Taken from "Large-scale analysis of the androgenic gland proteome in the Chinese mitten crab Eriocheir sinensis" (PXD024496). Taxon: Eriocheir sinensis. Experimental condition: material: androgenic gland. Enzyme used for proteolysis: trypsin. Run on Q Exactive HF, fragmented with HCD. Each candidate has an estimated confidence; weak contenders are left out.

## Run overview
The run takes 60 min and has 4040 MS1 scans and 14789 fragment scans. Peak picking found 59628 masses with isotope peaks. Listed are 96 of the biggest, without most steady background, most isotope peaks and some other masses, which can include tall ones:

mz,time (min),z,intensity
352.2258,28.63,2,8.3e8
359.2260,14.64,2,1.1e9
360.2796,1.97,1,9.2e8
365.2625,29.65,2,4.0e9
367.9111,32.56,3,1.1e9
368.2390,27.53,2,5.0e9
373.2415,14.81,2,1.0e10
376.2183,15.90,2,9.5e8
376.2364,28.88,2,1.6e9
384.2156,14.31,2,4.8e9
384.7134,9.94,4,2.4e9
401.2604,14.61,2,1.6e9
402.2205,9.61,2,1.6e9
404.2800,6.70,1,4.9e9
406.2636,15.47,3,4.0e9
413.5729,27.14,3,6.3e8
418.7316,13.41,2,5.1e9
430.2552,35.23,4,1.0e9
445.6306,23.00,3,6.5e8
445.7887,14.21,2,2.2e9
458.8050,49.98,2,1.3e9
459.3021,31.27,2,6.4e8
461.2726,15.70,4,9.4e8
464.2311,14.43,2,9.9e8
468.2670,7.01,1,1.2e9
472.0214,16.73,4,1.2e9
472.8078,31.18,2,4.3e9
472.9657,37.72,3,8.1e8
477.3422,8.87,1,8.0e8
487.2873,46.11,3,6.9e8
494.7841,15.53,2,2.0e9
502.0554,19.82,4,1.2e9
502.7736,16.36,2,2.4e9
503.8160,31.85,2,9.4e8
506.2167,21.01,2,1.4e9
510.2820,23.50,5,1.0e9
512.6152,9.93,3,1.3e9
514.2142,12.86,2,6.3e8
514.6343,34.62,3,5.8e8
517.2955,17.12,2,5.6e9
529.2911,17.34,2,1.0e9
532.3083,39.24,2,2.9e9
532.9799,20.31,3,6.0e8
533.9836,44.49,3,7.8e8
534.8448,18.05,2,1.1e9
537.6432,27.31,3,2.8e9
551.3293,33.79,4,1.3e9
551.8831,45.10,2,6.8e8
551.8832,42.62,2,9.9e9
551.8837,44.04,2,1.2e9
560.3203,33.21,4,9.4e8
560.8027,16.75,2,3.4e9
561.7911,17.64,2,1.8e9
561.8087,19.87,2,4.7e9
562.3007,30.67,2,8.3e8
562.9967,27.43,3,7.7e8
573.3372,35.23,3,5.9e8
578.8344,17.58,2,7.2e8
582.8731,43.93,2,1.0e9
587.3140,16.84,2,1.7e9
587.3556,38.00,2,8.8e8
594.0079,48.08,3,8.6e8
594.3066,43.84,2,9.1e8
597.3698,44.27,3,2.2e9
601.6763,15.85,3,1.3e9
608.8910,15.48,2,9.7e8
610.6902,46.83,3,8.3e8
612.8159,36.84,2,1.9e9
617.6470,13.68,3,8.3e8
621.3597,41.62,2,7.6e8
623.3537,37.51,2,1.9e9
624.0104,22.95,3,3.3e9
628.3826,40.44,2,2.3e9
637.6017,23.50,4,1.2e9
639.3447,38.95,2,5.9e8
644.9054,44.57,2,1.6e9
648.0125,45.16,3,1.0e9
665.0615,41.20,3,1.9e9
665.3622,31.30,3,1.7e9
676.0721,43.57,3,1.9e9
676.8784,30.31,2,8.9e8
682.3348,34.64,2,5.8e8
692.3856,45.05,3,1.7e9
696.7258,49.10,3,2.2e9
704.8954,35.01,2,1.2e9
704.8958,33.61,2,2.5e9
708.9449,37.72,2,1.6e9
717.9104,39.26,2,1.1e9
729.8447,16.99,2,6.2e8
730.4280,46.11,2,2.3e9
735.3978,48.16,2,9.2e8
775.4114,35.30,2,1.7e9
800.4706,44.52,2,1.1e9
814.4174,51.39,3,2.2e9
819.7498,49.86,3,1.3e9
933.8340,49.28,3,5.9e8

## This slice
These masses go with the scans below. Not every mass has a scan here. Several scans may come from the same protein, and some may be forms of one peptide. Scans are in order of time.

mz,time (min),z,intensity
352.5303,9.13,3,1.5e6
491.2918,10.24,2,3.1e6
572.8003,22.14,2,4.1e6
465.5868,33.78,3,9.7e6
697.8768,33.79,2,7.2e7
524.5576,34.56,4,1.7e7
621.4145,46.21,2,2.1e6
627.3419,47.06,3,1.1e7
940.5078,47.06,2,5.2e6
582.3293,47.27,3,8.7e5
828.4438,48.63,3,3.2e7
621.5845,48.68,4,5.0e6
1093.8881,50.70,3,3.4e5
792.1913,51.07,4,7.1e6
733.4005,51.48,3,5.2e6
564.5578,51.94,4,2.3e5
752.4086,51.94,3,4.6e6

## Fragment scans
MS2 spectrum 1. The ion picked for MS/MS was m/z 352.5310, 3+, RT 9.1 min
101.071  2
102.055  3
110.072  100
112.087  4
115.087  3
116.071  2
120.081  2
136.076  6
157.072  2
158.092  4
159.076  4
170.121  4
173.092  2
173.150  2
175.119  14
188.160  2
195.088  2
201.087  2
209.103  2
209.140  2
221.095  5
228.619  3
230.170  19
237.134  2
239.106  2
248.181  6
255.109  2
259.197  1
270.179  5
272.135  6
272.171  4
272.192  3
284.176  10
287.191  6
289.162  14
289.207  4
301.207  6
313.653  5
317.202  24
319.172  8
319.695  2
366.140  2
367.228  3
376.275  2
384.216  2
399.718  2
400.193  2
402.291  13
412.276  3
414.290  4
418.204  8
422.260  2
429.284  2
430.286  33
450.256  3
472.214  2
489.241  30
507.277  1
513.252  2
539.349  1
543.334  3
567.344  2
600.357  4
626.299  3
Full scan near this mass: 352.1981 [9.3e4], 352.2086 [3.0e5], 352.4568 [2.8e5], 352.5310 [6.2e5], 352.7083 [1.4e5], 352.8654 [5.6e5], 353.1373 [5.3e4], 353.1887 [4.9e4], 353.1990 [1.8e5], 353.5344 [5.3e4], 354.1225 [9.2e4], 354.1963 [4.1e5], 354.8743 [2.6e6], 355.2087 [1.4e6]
Fragment assignments:
immonium E 102.055
immonium H 110.072
immonium R-17 112.087
y1-17 158.092
internal-AE-28 173.092
y1 175.119
internal-AE 201.087
internal-HA 209.103
tag ion 230.170
y2-17 272.135
b3^2+ 284.176
y2 289.162
a1 289.207
y5^2+ 313.653
b1 317.202
b4^2+ 319.695
b5^2+ 384.216
y3-18 400.193
a2 402.291
b2-18 412.276
y3 418.204
b2 430.286
y4-17 472.214
y4 489.241
a3 539.349
b3 567.344
y5 626.299
Candidates:
1) [TMT6plex]-SLHAENR, 99%
Source protein: Xaa-Pro dipeptidase (XPD, A0A6G9W693, Eriocheir sinensis)

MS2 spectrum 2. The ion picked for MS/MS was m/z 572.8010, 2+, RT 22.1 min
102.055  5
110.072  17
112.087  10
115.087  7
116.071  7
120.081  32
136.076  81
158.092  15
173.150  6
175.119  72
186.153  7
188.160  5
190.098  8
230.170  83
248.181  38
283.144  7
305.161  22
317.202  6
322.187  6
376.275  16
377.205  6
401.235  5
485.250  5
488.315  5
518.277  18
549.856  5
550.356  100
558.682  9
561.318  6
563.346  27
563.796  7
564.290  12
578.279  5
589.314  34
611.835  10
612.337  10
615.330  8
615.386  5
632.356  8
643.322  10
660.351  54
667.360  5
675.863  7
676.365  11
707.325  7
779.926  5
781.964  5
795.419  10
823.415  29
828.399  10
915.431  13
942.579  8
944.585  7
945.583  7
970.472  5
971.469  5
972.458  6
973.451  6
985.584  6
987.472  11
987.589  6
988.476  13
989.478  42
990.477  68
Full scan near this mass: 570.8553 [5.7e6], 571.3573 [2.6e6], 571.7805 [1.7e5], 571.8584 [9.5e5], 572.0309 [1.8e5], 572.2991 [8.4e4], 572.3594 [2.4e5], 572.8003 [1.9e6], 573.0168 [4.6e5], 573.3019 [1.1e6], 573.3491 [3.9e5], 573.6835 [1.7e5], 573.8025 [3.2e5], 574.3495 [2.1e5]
Fragment assignments:
immonium R-17 112.087
immonium F 120.081
immonium Y 136.076
y1-17 158.092
y1 175.119
tag ion 230.170
y2-17 305.161
b1 317.202
y2 322.187
y3 485.250
b3 518.277
a4 561.318
parent-18^2+ 563.796
parent-17^2+ 564.290
b4 589.314
a5 632.356
b5-17 643.322
b5 660.351
a6 795.419
b6 823.415
y7 828.399
Candidates:
1) [TMT6plex]-SSNAAYFR, 99%
Source protein: Cryptocyanin (A0A0A6ZD98, Eriocheir sinensis)

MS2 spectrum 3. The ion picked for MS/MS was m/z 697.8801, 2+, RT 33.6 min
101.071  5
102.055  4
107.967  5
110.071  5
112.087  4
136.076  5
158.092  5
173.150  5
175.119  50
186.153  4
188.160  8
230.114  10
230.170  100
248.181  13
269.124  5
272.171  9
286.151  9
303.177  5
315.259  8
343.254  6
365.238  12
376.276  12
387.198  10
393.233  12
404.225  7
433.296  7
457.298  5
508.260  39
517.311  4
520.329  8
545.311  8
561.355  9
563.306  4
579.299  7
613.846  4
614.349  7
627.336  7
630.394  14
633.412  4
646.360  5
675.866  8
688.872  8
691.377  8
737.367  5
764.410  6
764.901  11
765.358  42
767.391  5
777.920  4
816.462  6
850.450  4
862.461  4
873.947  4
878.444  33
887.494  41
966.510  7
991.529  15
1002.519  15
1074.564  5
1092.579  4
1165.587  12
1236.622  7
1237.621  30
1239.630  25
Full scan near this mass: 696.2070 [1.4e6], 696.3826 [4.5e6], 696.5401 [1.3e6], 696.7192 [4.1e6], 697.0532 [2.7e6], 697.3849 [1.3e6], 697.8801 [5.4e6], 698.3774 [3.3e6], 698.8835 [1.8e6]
Fragment assignments:
immonium Q 101.071
immonium E 102.055
immonium R-17 112.087
immonium Y 136.076
y1-17 158.092
y1 175.119
internal-TQ 230.114
tag ion 230.170
y2-17 286.151
y2 303.177
a1 365.238
y3-17 387.198
b1 393.233
y3 404.225
b2 508.260
y4 517.311
b3 579.299
y5 630.394
parent-18^2+ 688.872
a5 737.367
b5 765.358
y7 816.462
a6 850.450
b6 878.444
y8 887.494
b7 991.529
y9 1002.519
b8-18 1074.564
b8 1092.579
Candidates:
1) [TMT6plex]-YDAGELITQR, 99%
Source protein: Prohibitin (I1E3K0, Eriocheir sinensis)

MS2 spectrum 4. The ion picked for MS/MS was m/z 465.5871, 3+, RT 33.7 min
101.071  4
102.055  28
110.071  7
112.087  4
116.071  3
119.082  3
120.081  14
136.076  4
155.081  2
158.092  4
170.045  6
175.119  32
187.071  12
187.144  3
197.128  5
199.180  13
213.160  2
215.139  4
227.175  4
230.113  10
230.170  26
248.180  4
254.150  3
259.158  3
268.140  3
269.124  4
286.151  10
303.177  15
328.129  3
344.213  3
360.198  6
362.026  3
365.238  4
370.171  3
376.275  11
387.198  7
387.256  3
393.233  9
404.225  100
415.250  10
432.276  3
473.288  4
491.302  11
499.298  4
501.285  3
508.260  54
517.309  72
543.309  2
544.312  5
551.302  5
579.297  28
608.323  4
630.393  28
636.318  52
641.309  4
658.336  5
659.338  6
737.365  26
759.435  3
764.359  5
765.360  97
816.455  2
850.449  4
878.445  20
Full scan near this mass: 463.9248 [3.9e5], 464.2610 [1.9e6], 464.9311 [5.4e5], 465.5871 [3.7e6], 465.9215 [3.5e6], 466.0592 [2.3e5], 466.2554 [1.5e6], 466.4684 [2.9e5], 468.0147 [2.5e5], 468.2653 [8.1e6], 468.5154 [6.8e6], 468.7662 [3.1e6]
Same neutral mass as scan 3, in a different charge state and at about the same time. Recurring here: scan 3's b5, b6, y1, y2, y3, y4, y5 and y7.
Fragment assignments:
immonium Q 101.071
immonium E 102.055
immonium R-17 112.087
immonium Y 136.076
y1-17 158.092
y1 175.119
internal-DA 187.071
internal-IT-28 187.144
internal-IT-18 197.128
internal-LI-28 199.180
internal-IT 215.139
internal-LI 227.175
internal-TQ 230.113
tag ion 230.170
y4^2+ 259.158
y2-17 286.151
y2 303.177
a1 365.238
y3-17 387.198
b1 393.233
y3 404.225
y4-18 499.298
b2 508.260
y4 517.309
a3 551.302
b3 579.297
a4 608.323
y5 630.393
b4 636.318
a5 737.365
y6 759.435
b5 765.360
y7 816.455
a6 850.449
b6 878.445
Candidates:
1) [TMT6plex]-YDAGELITQR, 99%
Source protein: Prohibitin (I1E3K0, Eriocheir sinensis)

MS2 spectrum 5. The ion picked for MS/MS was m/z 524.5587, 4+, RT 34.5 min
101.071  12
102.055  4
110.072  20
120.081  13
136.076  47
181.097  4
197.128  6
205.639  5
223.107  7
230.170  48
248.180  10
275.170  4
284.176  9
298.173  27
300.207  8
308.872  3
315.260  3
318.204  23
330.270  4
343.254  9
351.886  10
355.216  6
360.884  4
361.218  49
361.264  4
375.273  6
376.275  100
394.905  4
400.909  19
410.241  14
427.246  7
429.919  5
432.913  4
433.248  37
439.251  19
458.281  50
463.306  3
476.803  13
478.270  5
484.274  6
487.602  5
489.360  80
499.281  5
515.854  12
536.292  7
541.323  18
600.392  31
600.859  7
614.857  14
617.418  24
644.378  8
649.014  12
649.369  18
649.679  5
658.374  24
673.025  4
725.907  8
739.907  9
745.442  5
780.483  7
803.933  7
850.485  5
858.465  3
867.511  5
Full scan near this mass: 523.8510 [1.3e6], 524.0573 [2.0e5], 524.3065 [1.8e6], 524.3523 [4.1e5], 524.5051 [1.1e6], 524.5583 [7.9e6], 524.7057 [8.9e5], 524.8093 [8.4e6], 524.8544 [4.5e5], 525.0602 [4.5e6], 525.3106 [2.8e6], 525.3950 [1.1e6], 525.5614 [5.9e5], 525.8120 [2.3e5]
Fragment assignments:
immonium Q 101.071
immonium E 102.055
immonium H 110.072
immonium F 120.081
immonium Y 136.076
tag ion 230.170
b3^2+ 298.173
a1 315.260
b4^3+ 318.204
b1 343.254
b5^3+ 361.218
y1 376.275
b6^3+ 410.241
b7^3+ 439.251
b2 458.281
b4^2+ 476.803
y2 489.360
y6-17^2+ 499.281
b9^3+ 536.292
b5^2+ 541.323
y3-17 600.392
b6^2+ 614.857
y3 617.418
b7-18^2+ 649.369
b7^2+ 658.374
b8^2+ 739.907
y4 780.483
b9^2+ 803.933
y5-17 850.485
y5 867.511
Candidates:
1) [TMT6plex]-LN[Deamidated]HK[TMT6plex]EFSYQIK[TMT6plex], 99%
Source protein: Cryptocyanin (A0A0A6ZD98, Eriocheir sinensis)

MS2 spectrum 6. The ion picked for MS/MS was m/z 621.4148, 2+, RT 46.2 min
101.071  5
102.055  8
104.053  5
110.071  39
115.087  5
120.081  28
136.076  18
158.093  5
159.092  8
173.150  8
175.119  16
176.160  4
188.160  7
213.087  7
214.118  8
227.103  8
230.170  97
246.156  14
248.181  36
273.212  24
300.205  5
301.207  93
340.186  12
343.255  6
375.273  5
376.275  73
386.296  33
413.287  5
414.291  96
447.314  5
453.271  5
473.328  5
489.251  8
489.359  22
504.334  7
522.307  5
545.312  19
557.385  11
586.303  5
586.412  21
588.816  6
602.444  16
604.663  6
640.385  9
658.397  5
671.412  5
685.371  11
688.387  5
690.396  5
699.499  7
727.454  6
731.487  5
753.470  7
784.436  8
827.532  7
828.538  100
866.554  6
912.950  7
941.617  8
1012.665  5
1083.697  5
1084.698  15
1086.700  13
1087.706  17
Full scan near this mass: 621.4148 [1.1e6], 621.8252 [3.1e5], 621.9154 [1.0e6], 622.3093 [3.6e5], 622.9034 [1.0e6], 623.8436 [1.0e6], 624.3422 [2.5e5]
Fragment assignments:
immonium E 102.055
internal-PE 227.103
tag ion 230.170
a1 273.212
b1 301.207
internal-IPE 340.186
y1 376.275
a2 386.296
b2 414.291
internal-IPEL 453.271
y2 489.359
y3 602.444
b4 640.385
y4 731.487
b5 753.470
y5 828.538
b6 866.554
y6 941.617
Candidates:
1) [TMT6plex]-AIPELIK[TMT6plex], 98%
Source protein: Armadillo segment polarity protein (A0A6M8PX81, Eriocheir sinensis)

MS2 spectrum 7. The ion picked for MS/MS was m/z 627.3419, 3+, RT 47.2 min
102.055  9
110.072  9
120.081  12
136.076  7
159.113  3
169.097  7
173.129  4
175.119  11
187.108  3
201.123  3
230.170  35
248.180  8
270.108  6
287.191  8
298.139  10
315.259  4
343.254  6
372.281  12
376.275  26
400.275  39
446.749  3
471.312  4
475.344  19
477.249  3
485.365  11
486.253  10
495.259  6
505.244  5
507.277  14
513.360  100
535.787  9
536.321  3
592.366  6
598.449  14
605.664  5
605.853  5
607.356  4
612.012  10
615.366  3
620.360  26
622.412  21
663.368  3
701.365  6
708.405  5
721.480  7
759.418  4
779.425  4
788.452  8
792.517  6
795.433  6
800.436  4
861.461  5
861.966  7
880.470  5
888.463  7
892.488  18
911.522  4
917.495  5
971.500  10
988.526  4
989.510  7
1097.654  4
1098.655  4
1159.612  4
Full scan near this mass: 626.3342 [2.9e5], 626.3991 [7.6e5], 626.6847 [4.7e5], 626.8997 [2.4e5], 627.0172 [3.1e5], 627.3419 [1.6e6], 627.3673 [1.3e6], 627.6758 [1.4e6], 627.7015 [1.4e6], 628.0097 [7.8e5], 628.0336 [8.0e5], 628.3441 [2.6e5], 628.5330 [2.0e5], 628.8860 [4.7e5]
Fragment assignments:
immonium E 102.055
immonium F 120.081
immonium Y 136.076
y1 175.119
tag ion 230.170
internal-PAE 298.139
y8^2+ 446.749
b2 507.277
y4 536.321
a3 592.366
y5 607.356
b3 620.360
y6 708.405
b5 788.452
y7 795.433
y8 892.488
b6 917.495
b7-17 971.500
b7 988.526
Candidates:
1) [TMT6plex]-YNIPAEAPSTAFTLR, 99%
Source protein: Alpha-2-macroglobulin (a2m, A0A068J627, Eriocheir sinensis)

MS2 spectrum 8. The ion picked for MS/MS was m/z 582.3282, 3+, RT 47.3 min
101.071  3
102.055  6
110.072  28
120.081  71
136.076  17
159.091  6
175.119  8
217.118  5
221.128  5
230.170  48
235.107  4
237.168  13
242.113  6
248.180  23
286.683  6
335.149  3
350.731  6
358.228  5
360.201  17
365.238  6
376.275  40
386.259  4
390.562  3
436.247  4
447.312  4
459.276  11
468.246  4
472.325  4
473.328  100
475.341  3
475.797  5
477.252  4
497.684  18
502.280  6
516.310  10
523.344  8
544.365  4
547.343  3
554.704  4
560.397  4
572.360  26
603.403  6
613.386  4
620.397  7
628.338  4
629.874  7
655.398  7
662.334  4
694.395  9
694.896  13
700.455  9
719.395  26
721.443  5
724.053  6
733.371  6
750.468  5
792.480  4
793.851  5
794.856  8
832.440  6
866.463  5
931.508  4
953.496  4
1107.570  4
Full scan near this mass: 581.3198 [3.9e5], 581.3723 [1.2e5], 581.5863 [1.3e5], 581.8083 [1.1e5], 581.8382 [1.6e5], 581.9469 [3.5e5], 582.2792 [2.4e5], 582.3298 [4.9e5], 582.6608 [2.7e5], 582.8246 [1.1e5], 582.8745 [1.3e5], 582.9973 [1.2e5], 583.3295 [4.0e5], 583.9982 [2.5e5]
Fragment assignments:
immonium Q 101.071
immonium F 120.081
tag ion 230.170
internal-FS 235.107
y2^2+ 237.168
b1 358.228
y1 376.275
b2 459.276
y2 473.328
a3 544.365
b3 572.360
y3 620.397
b4-64 655.398
b4 719.395
y4 721.443
y5 792.480
b5 866.463
b6 953.496
b8-18 1107.570
Candidates:
1) [TMT6plex]-QTLM[Oxidation]FSATFPK[TMT6plex], 99%
Source protein: RNA helicase (A0A2H4DJZ2, Eriocheir sinensis)

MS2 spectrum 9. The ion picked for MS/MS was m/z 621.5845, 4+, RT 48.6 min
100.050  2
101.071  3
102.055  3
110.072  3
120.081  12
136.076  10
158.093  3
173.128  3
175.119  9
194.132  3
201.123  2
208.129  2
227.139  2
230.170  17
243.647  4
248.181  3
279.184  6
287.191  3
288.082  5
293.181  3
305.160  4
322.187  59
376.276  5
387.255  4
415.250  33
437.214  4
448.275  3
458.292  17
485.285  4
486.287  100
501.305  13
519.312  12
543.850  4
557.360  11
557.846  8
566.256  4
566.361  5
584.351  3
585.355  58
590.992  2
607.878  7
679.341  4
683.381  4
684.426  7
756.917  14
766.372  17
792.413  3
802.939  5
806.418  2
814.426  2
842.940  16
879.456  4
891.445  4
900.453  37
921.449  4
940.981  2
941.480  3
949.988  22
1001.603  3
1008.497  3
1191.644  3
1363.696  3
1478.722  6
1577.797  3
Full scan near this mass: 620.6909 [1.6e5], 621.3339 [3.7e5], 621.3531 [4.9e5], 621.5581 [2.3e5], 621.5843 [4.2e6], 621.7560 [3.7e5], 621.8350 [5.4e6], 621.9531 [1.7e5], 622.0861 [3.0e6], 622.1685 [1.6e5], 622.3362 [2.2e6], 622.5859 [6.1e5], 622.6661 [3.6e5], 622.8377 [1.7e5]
Fragment assignments:
immonium Q 101.071
immonium E 102.055
immonium F 120.081
y1-17 158.093
internal-IS-28 173.128
y1 175.119
internal-IS 201.123
tag ion 230.170
b1 287.191
internal-N[Deamidated]GD 288.082
y2-17 305.160
y2 322.187
a2 387.255
b2 415.250
y3 437.214
a3 458.292
b3 486.287
a4 557.360
y4 566.256
b4 585.355
y5 679.341
y9^2+ 683.381
b5 684.426
y10^2+ 756.917
y6 766.372
b11^2+ 802.939
y11^2+ 814.426
y12^2+ 842.940
y7 879.456
y13-18^2+ 891.445
y13^2+ 900.453
y14-18^2+ 940.981
y14-17^2+ 941.480
y14^2+ 949.988
y8 1008.497
Candidates:
1) [TMT6plex]-GQAVVN[Deamidated]GDFK[TMT6plex]EISLEDFR, 99%
Source protein: thioredoxin-dependent peroxiredoxin (Prx3, A0A7G3S466, Eriocheir sinensis)

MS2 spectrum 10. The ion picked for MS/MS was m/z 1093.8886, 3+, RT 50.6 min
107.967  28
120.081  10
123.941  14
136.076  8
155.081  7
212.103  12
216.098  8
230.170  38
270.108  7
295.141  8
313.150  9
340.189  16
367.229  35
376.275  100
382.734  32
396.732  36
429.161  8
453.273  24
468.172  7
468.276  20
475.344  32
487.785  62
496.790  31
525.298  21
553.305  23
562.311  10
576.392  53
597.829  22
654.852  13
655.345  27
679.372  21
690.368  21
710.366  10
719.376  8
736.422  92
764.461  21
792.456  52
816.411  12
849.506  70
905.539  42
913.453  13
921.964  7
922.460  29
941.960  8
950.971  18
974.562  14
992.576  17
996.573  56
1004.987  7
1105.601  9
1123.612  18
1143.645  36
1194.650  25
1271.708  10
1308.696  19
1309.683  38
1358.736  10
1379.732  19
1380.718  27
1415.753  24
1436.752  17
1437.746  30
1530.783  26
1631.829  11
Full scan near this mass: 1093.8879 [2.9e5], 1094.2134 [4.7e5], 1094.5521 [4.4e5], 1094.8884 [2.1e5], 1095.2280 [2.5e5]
Fragment assignments:
immonium F 120.081
internal-GP 155.081
internal-GPG 212.103
internal-SQ 216.098
tag ion 230.170
internal-GPN[Deamidated] 270.108
internal-TGPG 313.150
b5^2+ 340.189
b1 367.229
y1 376.275
b6^2+ 396.732
internal-PN[Deamidated]TN[Deamidated] 429.161
b7^2+ 453.273
b2 468.276
y2 475.344
b8-18^2+ 487.785
b8^2+ 496.790
b3 525.298
b9-18^2+ 553.305
b9^2+ 562.311
y3 576.392
b10^2+ 597.829
b11^2+ 654.852
b5 679.372
b12^2+ 690.368
b13-17^2+ 710.366
y4 736.422
a6 764.461
b6 792.456
y12^2+ 816.411
y5 849.506
b7 905.539
y14-18^2+ 913.453
y14^2+ 922.460
y15-18^2+ 941.960
y15^2+ 950.971
b8-18 974.562
b8 992.576
y6 996.573
b19^2+ 1004.987
b9-18 1105.601
b9 1123.612
y7 1143.645
b10 1194.650
y8 1271.708
b11 1308.696
y9 1358.736
b12 1379.732
y10 1415.753
b13 1436.752
y11 1530.783
y12 1631.829
Candidates:
1) [TMT6plex]-HTGPGILSMANAGPN[Deamidated]TN[Deamidated]GSQFFLC[Carbamidomethyl]TVK[TMT6plex], 85%
Source protein: Peptidyl-prolyl cis-trans isomerase (F5ANJ0, Eriocheir sinensis)

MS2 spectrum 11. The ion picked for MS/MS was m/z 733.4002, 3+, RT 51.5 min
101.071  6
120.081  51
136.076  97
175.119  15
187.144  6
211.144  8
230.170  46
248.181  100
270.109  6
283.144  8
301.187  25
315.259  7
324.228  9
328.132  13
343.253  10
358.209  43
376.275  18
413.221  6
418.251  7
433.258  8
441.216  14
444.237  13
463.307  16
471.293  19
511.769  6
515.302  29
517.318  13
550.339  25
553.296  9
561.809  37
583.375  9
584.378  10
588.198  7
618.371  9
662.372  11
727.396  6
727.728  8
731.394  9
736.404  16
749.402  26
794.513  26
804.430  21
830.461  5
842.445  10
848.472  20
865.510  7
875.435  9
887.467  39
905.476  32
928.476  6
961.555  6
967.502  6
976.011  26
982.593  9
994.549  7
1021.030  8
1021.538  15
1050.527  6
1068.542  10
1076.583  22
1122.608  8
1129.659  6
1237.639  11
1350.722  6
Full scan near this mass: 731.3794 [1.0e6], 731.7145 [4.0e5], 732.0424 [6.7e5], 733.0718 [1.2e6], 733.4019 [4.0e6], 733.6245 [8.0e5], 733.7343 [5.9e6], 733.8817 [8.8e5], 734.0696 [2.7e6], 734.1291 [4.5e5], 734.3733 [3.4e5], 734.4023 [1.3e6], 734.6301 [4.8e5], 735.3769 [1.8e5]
Fragment assignments: none
Candidates: no peptide assigned

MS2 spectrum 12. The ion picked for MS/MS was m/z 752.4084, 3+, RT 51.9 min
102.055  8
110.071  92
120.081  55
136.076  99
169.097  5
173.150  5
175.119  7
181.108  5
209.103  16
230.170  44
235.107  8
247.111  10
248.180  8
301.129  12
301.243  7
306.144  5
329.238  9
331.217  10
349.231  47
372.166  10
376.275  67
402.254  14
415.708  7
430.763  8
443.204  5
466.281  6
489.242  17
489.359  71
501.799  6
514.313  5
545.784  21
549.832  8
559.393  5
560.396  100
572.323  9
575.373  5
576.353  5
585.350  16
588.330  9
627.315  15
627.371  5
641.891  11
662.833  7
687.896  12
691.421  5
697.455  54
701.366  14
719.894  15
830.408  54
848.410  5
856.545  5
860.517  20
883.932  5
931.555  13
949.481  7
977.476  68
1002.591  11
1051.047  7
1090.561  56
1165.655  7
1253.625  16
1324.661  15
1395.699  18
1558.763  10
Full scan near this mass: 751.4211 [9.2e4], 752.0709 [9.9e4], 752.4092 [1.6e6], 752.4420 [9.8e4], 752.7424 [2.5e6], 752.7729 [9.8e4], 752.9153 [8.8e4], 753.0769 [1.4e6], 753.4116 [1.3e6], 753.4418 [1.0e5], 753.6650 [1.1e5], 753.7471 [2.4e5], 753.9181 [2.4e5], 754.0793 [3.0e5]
Fragment assignments:
immonium E 102.055
immonium H 110.071
immonium F 120.081
immonium Y 136.076
internal-HA-28 181.108
internal-HA 209.103
tag ion 230.170
internal-YA 235.107
internal-YH 301.129
a1 301.243
internal-YAA 306.144
b1 329.238
y4^2+ 349.231
internal-AYH 372.166
y1 376.275
y5^2+ 430.763
internal-AAYH 443.204
y6^2+ 466.281
y2 489.359
y7^2+ 501.799
y3 560.396
b3 572.323
y4 697.455
b4 701.366
b5 830.408
b12^2+ 848.410
y5 860.517
b13^2+ 883.932
y6 931.555
a6 949.481
b6 977.476
y7 1002.591
b7 1090.561
y8 1165.655
b8 1253.625
b9 1324.661
b10 1395.699
b11 1558.763
Candidates:
1) [TMT6plex]-VNEEEFLYAAYHAIK[TMT6plex], 99%
Source protein: Cryptocyanin (A0A0A6ZD98, Eriocheir sinensis)

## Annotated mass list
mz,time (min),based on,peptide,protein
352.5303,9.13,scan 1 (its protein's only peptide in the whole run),[TMT6plex]-SLHAENR,XPD (rests on one peptide)
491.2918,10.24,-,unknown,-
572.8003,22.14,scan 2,[TMT6plex]-SSNAAYFR,Cryptocyanin (A0A0A6ZD98)
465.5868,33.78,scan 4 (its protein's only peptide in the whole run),[TMT6plex]-YDAGELITQR,Prohibitin (I1E3K0) (rests on one peptide)
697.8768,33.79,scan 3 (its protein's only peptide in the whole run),[TMT6plex]-YDAGELITQR,Prohibitin (I1E3K0) (rests on one peptide)
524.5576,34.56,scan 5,[TMT6plex]-LN[Deamidated]HK[TMT6plex]EFSYQIK[TMT6plex],Cryptocyanin (A0A0A6ZD98)
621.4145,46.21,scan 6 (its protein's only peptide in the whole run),[TMT6plex]-AIPELIK[TMT6plex],Armadillo segment polarity protein (A0A6M8PX81) (rests on one peptide)
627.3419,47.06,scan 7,[TMT6plex]-YNIPAEAPSTAFTLR,a2m
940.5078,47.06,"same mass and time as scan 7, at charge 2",[TMT6plex]-YNIPAEAPSTAFTLR,a2m
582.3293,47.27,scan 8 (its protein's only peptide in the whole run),[TMT6plex]-QTLM[Oxidation]FSATFPK[TMT6plex],RNA helicase (A0A2H4DJZ2) (rests on one peptide)
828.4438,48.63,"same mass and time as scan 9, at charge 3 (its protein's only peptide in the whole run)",[TMT6plex]-GQAVVN[Deamidated]GDFK[TMT6plex]EISLEDFR,Prx3 (rests on one peptide)
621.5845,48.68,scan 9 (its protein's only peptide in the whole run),[TMT6plex]-GQAVVN[Deamidated]GDFK[TMT6plex]EISLEDFR,Prx3 (rests on one peptide)
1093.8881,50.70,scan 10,[TMT6plex]-HTGPGILSMANAGPN[Deamidated]TN[Deamidated]GSQFFLC[Carbamidomethyl]TVK[TMT6plex],Peptidyl-prolyl cis-trans isomerase (F5ANJ0)
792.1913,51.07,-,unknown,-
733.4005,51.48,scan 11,unknown,-
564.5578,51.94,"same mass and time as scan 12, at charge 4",[TMT6plex]-VNEEEFLYAAYHAIK[TMT6plex],Cryptocyanin (A0A0A6ZD98)
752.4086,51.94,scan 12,[TMT6plex]-VNEEEFLYAAYHAIK[TMT6plex],Cryptocyanin (A0A0A6ZD98)

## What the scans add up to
- Scans 2, 5 and 12: 3 peptides of Cryptocyanin (A0A0A6ZD98, Eriocheir sinensis). These scans cover residues 124-131, 134-148 and 481-491 of its 678 residues.